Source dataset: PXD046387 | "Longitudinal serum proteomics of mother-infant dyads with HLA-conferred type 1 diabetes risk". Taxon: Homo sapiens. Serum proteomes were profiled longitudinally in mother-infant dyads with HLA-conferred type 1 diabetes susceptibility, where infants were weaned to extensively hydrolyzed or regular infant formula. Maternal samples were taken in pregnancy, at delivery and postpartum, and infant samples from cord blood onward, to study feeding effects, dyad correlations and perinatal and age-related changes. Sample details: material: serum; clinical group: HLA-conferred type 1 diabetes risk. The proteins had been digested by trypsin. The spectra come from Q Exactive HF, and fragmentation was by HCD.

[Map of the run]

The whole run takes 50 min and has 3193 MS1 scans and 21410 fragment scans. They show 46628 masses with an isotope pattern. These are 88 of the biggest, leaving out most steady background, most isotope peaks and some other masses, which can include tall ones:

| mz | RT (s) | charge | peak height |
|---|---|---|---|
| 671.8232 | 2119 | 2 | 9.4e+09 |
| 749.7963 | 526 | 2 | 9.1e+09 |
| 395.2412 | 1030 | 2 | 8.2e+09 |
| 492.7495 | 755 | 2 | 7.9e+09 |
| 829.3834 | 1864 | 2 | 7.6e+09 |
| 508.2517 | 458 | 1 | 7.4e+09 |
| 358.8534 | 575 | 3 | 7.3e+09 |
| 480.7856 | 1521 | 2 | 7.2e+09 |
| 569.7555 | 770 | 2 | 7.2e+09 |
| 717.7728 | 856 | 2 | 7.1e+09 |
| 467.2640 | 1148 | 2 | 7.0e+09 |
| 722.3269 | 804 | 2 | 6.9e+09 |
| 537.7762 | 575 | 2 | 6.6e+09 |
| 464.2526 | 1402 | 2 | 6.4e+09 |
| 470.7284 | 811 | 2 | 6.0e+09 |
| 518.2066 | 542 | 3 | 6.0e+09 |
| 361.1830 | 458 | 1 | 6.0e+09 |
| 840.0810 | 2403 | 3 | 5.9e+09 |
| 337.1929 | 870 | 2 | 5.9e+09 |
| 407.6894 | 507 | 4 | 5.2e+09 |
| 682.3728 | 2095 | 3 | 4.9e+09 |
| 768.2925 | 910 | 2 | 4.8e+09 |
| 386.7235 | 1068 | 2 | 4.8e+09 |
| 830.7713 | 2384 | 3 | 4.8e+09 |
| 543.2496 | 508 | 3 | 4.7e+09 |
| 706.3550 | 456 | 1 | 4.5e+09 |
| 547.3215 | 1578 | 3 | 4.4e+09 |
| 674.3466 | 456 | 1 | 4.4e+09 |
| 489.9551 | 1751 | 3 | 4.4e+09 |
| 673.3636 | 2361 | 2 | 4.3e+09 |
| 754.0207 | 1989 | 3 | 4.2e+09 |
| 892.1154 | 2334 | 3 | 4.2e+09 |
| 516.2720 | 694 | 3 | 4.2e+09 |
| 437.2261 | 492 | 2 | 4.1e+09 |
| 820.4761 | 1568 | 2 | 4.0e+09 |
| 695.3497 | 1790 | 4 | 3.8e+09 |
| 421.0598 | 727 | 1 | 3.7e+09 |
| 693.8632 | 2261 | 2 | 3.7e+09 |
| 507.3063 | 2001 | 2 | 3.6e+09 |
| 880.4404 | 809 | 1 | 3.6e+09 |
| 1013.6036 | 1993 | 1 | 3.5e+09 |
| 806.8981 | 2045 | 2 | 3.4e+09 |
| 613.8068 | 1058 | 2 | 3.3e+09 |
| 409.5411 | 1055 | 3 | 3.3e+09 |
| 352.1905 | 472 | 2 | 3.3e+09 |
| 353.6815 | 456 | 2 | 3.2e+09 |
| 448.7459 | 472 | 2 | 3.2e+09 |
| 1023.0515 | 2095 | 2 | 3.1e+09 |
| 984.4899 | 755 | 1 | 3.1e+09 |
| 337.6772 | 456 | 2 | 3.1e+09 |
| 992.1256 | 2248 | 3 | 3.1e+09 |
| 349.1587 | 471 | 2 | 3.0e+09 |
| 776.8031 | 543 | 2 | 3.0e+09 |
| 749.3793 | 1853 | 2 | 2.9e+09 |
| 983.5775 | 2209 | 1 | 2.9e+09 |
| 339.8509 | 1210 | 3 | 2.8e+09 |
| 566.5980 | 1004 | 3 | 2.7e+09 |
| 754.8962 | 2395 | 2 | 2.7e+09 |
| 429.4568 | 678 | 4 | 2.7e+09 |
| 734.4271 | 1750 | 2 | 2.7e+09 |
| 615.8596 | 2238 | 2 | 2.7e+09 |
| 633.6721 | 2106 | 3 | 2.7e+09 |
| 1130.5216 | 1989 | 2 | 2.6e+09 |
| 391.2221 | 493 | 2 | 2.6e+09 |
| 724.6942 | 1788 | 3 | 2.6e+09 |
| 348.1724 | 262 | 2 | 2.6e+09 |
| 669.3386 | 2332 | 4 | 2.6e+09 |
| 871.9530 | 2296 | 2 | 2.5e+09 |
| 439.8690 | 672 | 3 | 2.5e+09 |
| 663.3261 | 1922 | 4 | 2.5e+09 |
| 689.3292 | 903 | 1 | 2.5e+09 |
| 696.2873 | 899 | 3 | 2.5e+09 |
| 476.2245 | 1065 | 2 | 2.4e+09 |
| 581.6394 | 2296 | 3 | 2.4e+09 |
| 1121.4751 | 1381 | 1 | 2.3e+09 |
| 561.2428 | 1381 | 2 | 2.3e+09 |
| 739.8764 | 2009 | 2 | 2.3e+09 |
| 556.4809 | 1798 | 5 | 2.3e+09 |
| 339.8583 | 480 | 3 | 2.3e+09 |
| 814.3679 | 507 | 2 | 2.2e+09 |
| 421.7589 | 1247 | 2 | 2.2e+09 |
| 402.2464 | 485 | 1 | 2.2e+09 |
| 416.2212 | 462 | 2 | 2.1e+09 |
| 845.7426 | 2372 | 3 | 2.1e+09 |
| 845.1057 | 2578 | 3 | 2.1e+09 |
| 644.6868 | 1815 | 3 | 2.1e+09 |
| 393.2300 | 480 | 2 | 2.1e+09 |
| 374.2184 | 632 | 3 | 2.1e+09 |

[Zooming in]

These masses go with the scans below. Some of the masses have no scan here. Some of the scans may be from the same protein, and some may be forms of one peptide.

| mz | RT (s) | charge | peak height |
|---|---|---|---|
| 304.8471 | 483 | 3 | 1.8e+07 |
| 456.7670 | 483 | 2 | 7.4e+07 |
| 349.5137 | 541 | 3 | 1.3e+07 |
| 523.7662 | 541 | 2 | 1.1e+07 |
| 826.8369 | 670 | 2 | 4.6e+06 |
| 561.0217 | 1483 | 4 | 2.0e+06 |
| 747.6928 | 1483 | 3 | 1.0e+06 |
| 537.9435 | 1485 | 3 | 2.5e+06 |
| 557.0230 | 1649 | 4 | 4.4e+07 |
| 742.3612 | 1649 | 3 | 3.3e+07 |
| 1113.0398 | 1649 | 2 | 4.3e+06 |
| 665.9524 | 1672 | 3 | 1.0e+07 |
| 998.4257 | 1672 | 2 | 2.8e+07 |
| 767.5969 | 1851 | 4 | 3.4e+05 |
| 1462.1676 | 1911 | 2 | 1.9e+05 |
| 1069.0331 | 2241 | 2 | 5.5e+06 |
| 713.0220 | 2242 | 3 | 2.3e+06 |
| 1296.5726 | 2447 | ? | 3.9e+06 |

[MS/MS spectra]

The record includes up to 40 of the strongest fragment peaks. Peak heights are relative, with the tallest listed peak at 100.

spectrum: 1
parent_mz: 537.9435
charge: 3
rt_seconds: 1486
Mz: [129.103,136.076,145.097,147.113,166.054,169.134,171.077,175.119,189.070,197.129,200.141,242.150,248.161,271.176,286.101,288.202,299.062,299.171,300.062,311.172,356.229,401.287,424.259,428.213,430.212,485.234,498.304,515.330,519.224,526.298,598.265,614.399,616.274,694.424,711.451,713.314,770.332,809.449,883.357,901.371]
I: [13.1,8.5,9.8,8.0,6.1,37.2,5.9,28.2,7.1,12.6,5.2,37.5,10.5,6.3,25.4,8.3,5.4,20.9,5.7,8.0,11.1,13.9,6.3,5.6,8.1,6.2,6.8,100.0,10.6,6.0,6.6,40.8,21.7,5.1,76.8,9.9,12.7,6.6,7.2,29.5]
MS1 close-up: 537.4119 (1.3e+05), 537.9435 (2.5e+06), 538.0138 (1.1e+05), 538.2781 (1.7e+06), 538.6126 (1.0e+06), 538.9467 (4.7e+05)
Interpretation: M(ox)GPKGEP(ox)GDPVNLLR
ID confidence: low, 60%
Close rivals: MGP(ox)KGEP(ox)GDPVNLLR (very low, 15%)
The fragments leave the site open.
Protein: Ficolin-3 (FCN3, O75636), if the peptide is right
Ions assigned (first sequence): 515.330 = y4, 711.451 = y6, 614.399 = y5, 169.134 = PV-CO internal, 901.371 = b9, 175.119 = y1, 286.101 = P(ox)GD internal, 616.274 = b6, 401.287 = y3, 197.129 = PV internal, 356.229 = y6(2+), 288.202 = y2, 430.212 = b4, 311.172 = PVN internal, 883.357 = b9-H2O, 498.304 = y4-NH3, 598.265 = b6-H2O, 809.449 = y7-NH3, 271.176 = y2-NH3, 424.259 = PVNL internal, 171.077 = P(ox)G internal, 428.213 = KGEP(ox) internal, 694.424 = y6-NH3

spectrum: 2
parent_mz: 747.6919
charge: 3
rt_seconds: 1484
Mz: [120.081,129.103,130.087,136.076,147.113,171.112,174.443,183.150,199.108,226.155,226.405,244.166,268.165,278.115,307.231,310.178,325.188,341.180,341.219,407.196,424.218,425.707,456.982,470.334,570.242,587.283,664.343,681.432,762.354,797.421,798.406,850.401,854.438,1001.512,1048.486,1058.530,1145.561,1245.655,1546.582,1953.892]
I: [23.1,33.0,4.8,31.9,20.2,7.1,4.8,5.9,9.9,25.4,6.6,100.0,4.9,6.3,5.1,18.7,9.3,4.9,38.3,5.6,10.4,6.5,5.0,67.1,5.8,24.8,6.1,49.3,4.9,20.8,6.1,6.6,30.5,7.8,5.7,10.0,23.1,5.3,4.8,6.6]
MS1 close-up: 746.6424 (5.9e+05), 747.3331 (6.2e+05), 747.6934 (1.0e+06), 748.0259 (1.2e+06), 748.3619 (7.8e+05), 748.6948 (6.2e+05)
Interpretation: KPDVSHGEM(ox)VSGFGPIYNYK
ID confidence: very high, 99%
Protein: C4b-binding protein alpha chain (C4BPA, P04003)
Ions assigned: 129.103 = y1-H2O, 136.076 = imm(Y), 854.438 = y7, 226.155 = b2, 587.283 = y4, 1145.561 = y10, 120.081 = imm(F), 797.421 = y6, 147.113 = y1, 310.178 = y2, 424.218 = y3, 1058.530 = y9, 1001.512 = y8, 850.401 = b8, 425.707 = b8(2+), 278.115 = YN internal, 664.343 = b6, 1048.486 = y19-NH3(2+), 407.196 = y3-NH3, 341.180 = b3, 762.354 = b15-H2O(2+), 268.165 = GPI internal, 130.087 = y1-NH3

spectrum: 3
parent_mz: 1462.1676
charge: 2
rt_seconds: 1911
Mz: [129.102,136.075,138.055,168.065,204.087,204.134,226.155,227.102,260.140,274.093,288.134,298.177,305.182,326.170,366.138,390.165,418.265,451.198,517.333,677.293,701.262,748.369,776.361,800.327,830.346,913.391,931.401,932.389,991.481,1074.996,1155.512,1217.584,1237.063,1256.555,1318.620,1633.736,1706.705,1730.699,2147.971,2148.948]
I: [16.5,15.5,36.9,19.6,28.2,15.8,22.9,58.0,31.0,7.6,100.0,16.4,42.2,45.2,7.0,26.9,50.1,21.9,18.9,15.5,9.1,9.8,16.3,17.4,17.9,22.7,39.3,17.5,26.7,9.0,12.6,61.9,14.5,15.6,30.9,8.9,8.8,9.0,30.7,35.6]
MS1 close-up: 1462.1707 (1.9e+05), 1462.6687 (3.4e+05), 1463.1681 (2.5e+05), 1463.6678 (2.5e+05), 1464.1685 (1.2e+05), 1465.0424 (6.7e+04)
Interpretation: TWYPEVPKC(cam)EWETPEGC(cam)EQVLTGK
ID confidence: very high, 99%
Protein: C4b-binding protein alpha chain (C4BPA, P04003)
Ions assigned: 288.134 = b2, 1217.584 = y11, 227.102 = PE internal, 418.265 = y4, 326.170 = PEV internal, 305.182 = y3, 260.140 = a2, 1318.620 = y12, 2147.971 = y18, 390.165 = YPE internal, 991.481 = y9, 226.155 = PK internal, 451.198 = b3, 517.333 = y5, 830.346 = PKC(cam)EWE internal, 129.102 = y1-H2O, 776.361 = b6, 204.134 = y2, 136.075 = imm(Y), 677.293 = b5, 1237.063 = y21(2+), 748.369 = a6, 1633.736 = y14

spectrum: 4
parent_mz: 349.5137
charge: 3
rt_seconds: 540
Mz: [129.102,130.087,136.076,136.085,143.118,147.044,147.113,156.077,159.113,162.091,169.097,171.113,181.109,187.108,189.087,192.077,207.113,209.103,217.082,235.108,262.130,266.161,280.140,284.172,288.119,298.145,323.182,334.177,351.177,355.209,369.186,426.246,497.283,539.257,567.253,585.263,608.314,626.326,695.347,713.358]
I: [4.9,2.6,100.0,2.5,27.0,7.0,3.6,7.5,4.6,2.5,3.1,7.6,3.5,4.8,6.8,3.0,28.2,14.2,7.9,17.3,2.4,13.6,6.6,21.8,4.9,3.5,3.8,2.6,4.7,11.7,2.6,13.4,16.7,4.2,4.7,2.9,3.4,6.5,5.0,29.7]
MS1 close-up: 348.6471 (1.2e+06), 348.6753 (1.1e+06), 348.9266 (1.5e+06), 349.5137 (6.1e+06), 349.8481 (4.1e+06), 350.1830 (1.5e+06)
Interpretation: YAVSEAAAHK
ID confidence: very high, 99%
Protein: Ficolin-3 (FCN3, O75636)
Ions assigned: 136.076 = imm(Y), 713.358 = y7, 207.113 = a2, 143.118 = AV-CO internal, 284.172 = y2, 235.108 = b2, 497.283 = y5, 209.103 = AH internal, 266.161 = y2-H2O, 426.246 = y4, 355.209 = y3, 217.082 = SE internal, 171.113 = AV internal, 189.087 = SE-CO internal, 280.140 = AAH internal, 626.326 = y6, 695.347 = y7-H2O, 288.119 = SEA internal, 129.102 = y1-H2O, 187.108 = VS internal, 351.177 = AAAH internal, 159.113 = VS-CO internal, 147.113 = y1, 181.109 = AH-CO internal, 608.314 = y6-H2O, 169.097 = VS-H2O internal, 334.177 = b3, 130.087 = y1-NH3

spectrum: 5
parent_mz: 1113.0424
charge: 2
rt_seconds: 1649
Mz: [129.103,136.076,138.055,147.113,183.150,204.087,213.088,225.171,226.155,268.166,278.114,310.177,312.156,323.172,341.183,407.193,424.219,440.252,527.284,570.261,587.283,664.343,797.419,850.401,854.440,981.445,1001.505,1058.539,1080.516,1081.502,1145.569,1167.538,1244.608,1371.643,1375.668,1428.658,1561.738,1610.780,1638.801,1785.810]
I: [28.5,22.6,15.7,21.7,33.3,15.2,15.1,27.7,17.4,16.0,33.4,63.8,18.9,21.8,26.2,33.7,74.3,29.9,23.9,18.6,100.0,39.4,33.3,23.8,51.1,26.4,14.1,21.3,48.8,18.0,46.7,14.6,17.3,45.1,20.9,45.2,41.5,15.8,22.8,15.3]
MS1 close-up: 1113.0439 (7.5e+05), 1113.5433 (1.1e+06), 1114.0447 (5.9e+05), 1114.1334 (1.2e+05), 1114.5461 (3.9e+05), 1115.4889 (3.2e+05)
Compared with scan 2, this peptide measures about 15.98 Da lighter. Recurring here: that scan's y2, y3, y4, y6, y7, y8, y9 and y10.
Interpretation: KPDVSHGEMVSGFGPIYNYK
ID confidence: very high, 99%
Protein: C4b-binding protein alpha chain (C4BPA, P04003)
Ions assigned: 587.283 = y4, 424.219 = y3, 310.177 = y2, 854.440 = y7, 1080.516 = b10, 1145.569 = y10, 1428.658 = b14, 1371.643 = b13, 1561.738 = y14, 664.343 = b6, 407.193 = y3-NH3, 278.114 = YN internal, 797.419 = y6, 440.252 = b4, 129.103 = y1-H2O, 981.445 = b9, 341.183 = b3, 527.284 = b5, 850.401 = b8, 1638.801 = b16, 136.076 = imm(Y), 323.172 = b3-H2O, 147.113 = y1, 1058.539 = y9, 1375.668 = y12, 312.156 = PDV internal, 570.261 = y4-NH3, 226.155 = b2, 268.166 = GPI internal, 1785.810 = y16, 213.088 = PD internal, 1167.538 = b11, 1001.505 = y8

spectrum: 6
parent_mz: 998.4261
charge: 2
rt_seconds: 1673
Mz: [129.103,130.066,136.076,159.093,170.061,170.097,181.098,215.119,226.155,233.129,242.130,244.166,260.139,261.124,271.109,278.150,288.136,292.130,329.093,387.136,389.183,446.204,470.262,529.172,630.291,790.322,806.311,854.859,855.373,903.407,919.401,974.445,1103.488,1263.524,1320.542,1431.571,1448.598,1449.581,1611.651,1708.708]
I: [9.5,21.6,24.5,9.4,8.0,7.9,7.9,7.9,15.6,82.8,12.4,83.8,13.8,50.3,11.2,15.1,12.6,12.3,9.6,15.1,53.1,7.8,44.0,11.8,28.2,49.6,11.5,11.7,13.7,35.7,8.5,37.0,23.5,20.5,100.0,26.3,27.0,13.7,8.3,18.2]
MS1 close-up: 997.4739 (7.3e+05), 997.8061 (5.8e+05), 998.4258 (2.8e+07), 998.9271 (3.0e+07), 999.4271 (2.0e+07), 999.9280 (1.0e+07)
Interpretation: WTPYQGC(cam)EALC(cam)C(cam)PEPK
ID confidence: very high, 99%
Protein: C4b-binding protein alpha chain (C4BPA, P04003)
Ions assigned: 1320.542 = y11, 244.166 = y2, 233.129 = PY-CO internal, 389.183 = PYQ internal, 261.124 = PY internal, 790.322 = y6, 470.262 = y4, 974.445 = y8, 903.407 = y7, 630.291 = y5, 1448.598 = y12, 1431.571 = y12-NH3, 136.076 = imm(Y), 1103.488 = y9, 1263.524 = y10, 1708.708 = y14, 226.155 = y2-H2O, 387.136 = C(cam)PE internal, 260.139 = a2, 288.136 = b2, 292.130 = YQ internal, 854.859 = y14(2+), 129.103 = y1-H2O, 159.093 = imm(W), 1611.651 = y13, 446.204 = PYQG internal

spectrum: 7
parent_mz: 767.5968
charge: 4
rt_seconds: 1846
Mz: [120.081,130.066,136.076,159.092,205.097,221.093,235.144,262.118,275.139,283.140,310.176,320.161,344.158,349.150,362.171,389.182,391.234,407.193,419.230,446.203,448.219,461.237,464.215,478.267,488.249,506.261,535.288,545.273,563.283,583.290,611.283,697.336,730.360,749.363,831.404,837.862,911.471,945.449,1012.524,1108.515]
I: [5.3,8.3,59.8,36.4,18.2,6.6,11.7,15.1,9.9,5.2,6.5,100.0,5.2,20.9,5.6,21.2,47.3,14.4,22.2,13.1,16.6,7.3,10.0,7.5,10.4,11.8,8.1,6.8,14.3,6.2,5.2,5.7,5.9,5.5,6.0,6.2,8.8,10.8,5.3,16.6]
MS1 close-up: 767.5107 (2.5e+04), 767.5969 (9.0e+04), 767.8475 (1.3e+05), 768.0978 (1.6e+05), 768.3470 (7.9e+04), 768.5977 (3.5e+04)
Interpretation: RSHSTQTLTC(cam)NSDGEWVYNTFC(cam)IYK
ID confidence: high, 90%
Protein: C4b-binding protein alpha chain (C4BPA, P04003)
Ions assigned: 136.076 = imm(Y), 159.092 = imm(W), 1108.515 = y8, 945.449 = y7, 911.471 = b8, 310.176 = y2, 837.862 = b15(2+), 583.290 = y4, 831.404 = y6, 730.360 = y5, 697.336 = b6, 120.081 = imm(F), 1012.524 = b9

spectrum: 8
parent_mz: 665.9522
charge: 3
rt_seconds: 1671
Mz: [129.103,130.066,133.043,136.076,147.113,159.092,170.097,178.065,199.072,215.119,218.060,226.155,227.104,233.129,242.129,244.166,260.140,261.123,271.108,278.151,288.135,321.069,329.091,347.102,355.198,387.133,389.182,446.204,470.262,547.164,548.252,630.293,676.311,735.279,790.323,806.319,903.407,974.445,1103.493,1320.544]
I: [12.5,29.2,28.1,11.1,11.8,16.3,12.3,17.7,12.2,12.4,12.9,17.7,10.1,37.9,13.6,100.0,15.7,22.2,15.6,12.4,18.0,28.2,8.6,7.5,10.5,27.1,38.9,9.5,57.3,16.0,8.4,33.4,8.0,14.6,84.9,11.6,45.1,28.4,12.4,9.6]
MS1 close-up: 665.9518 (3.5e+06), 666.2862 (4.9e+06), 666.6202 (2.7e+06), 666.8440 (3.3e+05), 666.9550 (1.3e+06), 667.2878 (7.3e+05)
The same neutral mass as scan 6, at another charge and at about the same time. The peaks in common include scan 6's y2, y4, y5, y6, y7, y8, y9 and y11.
Interpretation: WTPYQGC(cam)EALC(cam)C(cam)PEPK
ID confidence: very high, 99%
Protein: C4b-binding protein alpha chain (C4BPA, P04003)
Ions assigned: 244.166 = y2, 790.323 = y6, 470.262 = y4, 903.407 = y7, 389.182 = PYQ internal, 233.129 = PY-CO internal, 630.293 = y5, 974.445 = y8, 321.069 = C(cam)C(cam) internal, 133.043 = imm(C(cam)), 387.133 = C(cam)PE internal, 261.123 = PY internal, 288.135 = b2, 226.155 = y2-H2O, 159.092 = imm(W), 547.164 = C(cam)C(cam)PE internal, 260.140 = a2, 735.279 = PYQGC(cam)E internal, 218.060 = GC(cam) internal, 129.103 = y1-H2O, 1103.493 = y9, 147.113 = y1, 136.076 = imm(Y), 355.198 = y3-H2O, 227.104 = PE internal, 1320.544 = y11, 446.204 = PYQG internal, 329.091 = GC(cam)E-H2O internal, 548.252 = b4, 676.311 = b5, 347.102 = GC(cam)E internal

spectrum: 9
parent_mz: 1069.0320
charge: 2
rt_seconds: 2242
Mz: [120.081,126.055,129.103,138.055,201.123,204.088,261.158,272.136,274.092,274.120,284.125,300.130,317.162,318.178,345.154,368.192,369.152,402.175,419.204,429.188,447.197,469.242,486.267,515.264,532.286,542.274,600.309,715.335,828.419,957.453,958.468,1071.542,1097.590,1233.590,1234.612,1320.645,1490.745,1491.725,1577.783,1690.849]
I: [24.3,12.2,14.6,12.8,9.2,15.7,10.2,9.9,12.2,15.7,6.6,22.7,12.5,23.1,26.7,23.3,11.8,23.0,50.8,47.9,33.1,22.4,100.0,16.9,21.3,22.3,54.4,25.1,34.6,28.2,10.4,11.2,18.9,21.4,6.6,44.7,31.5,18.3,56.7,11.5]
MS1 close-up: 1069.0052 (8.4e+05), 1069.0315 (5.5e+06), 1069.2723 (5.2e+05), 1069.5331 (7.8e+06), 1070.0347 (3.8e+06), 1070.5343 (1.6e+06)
Interpretation: GGGAGFISGLSYLELDNPAGNK
ID confidence: very high, 99%
Protein: Complement component C7 (C7, P10643)
Ions assigned: 486.267 = y5, 1577.783 = y15, 600.309 = y6, 419.204 = a6, 429.188 = b6-H2O, 1320.645 = y12, 828.419 = y8, 447.197 = b6, 1490.745 = y14, 957.453 = y9, 715.335 = y7, 120.081 = imm(F), 318.178 = y3, 300.130 = b5, 469.242 = y5-NH3, 542.274 = b7-H2O, 1233.590 = y11, 129.103 = y1-H2O, 1690.849 = y16, 261.158 = y2, 272.136 = a5, 201.123 = IS internal

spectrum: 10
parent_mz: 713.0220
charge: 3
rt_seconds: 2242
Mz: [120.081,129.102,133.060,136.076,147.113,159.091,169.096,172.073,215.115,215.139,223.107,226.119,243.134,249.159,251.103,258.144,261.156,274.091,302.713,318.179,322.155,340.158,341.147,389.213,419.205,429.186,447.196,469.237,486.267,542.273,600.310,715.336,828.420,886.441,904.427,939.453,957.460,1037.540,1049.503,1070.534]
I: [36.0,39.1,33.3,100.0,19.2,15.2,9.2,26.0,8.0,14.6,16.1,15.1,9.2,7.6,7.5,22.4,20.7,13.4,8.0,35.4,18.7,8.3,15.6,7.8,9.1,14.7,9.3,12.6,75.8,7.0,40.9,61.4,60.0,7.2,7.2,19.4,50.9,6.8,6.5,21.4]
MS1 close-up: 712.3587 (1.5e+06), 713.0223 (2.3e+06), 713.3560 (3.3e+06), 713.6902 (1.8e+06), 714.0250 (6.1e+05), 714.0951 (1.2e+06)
The same neutral mass as scan 9, in a different charge state and at about the same time. The peaks in common include that scan's b6, y2, y3, y5, y6, y7, y8 and y9.
Interpretation: GGGAGFISGLSYLELDNPAGNK
ID confidence: very high, 99%
Protein: Complement component C7 (C7, P10643)
Ions assigned: 136.076 = imm(Y), 486.267 = y5, 715.336 = y7, 828.420 = y8, 957.460 = y9, 600.310 = y6, 129.102 = y1-H2O, 120.081 = imm(F), 318.179 = y3, 172.073 = b3, 258.144 = ISG internal, 1070.534 = y10, 261.156 = y2, 939.453 = y9-H2O, 147.113 = y1, 223.107 = SY-CO internal, 226.119 = PAG internal, 429.186 = b6-H2O, 215.139 = LE-CO internal, 469.237 = y5-NH3, 447.196 = b6, 169.096 = PA internal, 243.134 = LE internal, 419.205 = a6, 389.213 = y4, 251.103 = SY internal, 886.441 = b11-H2O, 542.273 = b7-H2O, 1049.503 = b12-H2O

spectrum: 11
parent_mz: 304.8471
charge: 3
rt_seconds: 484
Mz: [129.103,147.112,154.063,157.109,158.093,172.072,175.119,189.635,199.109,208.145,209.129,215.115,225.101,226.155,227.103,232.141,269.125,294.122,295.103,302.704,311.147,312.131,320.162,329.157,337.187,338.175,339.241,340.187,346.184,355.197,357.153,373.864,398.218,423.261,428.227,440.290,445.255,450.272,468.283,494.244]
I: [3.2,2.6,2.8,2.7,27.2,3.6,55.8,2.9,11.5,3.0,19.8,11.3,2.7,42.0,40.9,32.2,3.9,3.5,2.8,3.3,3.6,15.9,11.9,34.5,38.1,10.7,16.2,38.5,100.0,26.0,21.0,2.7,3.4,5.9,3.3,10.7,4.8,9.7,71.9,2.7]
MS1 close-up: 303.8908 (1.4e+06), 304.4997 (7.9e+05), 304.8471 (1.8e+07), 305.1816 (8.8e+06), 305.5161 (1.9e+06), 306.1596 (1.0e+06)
Interpretation: KPELVNGR
ID confidence: very high, 99%
Protein: C4b-binding protein alpha chain (C4BPA, P04003)
Ions assigned: 346.184 = y3, 468.283 = b4, 175.119 = y1, 226.155 = b2, 227.103 = PE internal, 340.187 = PEL internal, 337.187 = b3-H2O, 329.157 = y3-NH3, 232.141 = y2, 158.093 = y1-NH3, 355.197 = b3, 209.129 = b2-NH3, 199.109 = PE-CO internal, 215.115 = y2-NH3, 440.290 = a4, 338.175 = b3-NH3, 450.272 = b4-H2O, 445.255 = y4, 172.072 = NG internal, 428.227 = y4-NH3, 208.145 = b2-H2O, 157.109 = y1-H2O

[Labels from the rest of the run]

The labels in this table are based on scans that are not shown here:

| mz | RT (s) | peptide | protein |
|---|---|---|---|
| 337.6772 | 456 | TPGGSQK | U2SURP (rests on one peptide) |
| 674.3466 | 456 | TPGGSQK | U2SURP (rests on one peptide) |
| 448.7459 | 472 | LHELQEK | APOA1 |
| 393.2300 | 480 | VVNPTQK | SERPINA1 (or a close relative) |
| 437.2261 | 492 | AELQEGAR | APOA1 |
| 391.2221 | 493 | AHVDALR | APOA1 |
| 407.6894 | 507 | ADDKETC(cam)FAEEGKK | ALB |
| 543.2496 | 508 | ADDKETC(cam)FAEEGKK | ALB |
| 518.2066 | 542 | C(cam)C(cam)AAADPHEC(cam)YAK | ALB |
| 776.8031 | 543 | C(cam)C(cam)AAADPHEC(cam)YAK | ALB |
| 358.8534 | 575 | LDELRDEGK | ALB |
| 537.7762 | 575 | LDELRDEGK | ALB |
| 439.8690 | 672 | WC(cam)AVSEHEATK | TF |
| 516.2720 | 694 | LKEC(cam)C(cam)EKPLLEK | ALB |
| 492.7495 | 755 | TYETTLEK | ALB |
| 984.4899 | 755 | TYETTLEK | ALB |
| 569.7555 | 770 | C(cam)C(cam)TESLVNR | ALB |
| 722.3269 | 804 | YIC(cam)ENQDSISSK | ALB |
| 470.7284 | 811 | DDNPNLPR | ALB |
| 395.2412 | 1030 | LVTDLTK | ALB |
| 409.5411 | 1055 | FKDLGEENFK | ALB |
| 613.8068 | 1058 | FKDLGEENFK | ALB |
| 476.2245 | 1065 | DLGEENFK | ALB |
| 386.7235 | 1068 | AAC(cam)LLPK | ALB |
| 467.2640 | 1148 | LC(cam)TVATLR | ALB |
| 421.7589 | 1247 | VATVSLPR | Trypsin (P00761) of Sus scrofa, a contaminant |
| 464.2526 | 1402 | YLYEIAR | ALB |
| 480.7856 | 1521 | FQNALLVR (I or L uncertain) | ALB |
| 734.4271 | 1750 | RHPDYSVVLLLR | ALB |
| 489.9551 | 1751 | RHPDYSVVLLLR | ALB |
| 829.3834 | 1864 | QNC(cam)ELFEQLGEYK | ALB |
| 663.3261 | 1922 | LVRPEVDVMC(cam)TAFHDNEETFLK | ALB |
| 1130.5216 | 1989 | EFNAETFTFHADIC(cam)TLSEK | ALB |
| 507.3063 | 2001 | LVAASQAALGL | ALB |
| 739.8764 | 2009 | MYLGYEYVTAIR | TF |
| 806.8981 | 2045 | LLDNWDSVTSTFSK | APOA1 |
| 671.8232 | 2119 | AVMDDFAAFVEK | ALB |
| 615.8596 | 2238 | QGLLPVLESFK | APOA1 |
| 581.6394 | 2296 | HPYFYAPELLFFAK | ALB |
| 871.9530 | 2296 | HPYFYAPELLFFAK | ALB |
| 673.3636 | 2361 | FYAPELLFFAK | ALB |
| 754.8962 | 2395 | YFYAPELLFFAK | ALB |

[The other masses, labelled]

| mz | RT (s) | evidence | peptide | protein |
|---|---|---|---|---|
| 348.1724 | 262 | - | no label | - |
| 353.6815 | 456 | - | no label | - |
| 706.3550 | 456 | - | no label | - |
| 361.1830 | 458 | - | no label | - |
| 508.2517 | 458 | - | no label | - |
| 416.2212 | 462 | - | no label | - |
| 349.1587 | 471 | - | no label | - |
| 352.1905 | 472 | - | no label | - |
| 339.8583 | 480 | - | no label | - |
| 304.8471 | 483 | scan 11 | KPELVNGR | C4BPA |
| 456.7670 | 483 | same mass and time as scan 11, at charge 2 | KPELVNGR | C4BPA |
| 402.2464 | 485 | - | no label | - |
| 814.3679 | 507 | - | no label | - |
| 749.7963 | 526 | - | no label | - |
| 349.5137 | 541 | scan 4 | YAVSEAAAHK | FCN3 |
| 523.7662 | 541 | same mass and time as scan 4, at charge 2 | YAVSEAAAHK | FCN3 |
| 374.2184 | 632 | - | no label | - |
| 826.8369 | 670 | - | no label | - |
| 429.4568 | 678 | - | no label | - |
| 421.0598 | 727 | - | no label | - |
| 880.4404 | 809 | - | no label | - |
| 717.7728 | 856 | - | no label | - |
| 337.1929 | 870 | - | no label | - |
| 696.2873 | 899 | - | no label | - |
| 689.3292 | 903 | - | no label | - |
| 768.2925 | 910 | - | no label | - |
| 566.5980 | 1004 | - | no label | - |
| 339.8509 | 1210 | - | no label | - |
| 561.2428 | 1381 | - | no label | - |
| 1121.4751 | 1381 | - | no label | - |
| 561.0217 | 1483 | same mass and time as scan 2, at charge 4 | KPDVSHGEM(ox)VSGFGPIYNYK | C4BPA |
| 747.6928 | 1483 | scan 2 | KPDVSHGEM(ox)VSGFGPIYNYK | C4BPA |
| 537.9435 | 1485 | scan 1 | M(ox)GPKGEP(ox)GDPVNLLR (uncertain) | FCN3, if the peptide is right |
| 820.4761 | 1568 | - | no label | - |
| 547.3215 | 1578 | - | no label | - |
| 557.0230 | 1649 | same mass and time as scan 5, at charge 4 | KPDVSHGEMVSGFGPIYNYK | C4BPA |
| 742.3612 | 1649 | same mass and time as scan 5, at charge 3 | KPDVSHGEMVSGFGPIYNYK | C4BPA |
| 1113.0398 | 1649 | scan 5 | KPDVSHGEMVSGFGPIYNYK | C4BPA |
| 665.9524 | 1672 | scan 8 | WTPYQGC(cam)EALC(cam)C(cam)PEPK | C4BPA |
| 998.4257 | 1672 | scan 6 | WTPYQGC(cam)EALC(cam)C(cam)PEPK | C4BPA |
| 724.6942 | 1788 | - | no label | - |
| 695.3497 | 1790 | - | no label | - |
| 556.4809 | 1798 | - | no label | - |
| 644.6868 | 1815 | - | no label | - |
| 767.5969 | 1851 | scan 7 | RSHSTQTLTC(cam)NSDGEWVYNTFC(cam)IYK | C4BPA |
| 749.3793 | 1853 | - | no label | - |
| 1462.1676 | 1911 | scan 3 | TWYPEVPKC(cam)EWETPEGC(cam)EQVLTGK | C4BPA |
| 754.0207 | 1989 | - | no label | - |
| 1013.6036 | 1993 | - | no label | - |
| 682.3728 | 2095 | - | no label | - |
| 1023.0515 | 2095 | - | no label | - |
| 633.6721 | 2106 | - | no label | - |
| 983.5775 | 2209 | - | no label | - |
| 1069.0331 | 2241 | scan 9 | GGGAGFISGLSYLELDNPAGNK | C7 |
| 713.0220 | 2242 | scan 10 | GGGAGFISGLSYLELDNPAGNK | C7 |
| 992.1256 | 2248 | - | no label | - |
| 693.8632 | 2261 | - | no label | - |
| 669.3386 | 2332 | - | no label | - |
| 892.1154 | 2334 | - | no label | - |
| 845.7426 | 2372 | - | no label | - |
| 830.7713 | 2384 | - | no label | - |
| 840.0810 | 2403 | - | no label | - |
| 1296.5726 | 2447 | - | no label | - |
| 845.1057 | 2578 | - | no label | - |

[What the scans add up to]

- Scans 2, 3, 5, 6, 7, 8 and 11: 5 peptides of C4b-binding protein alpha chain (C4BPA, P04003). These scans cover residues 87-111, 241-260, 354-369, 486-493 and 530-553 of its 597 residues.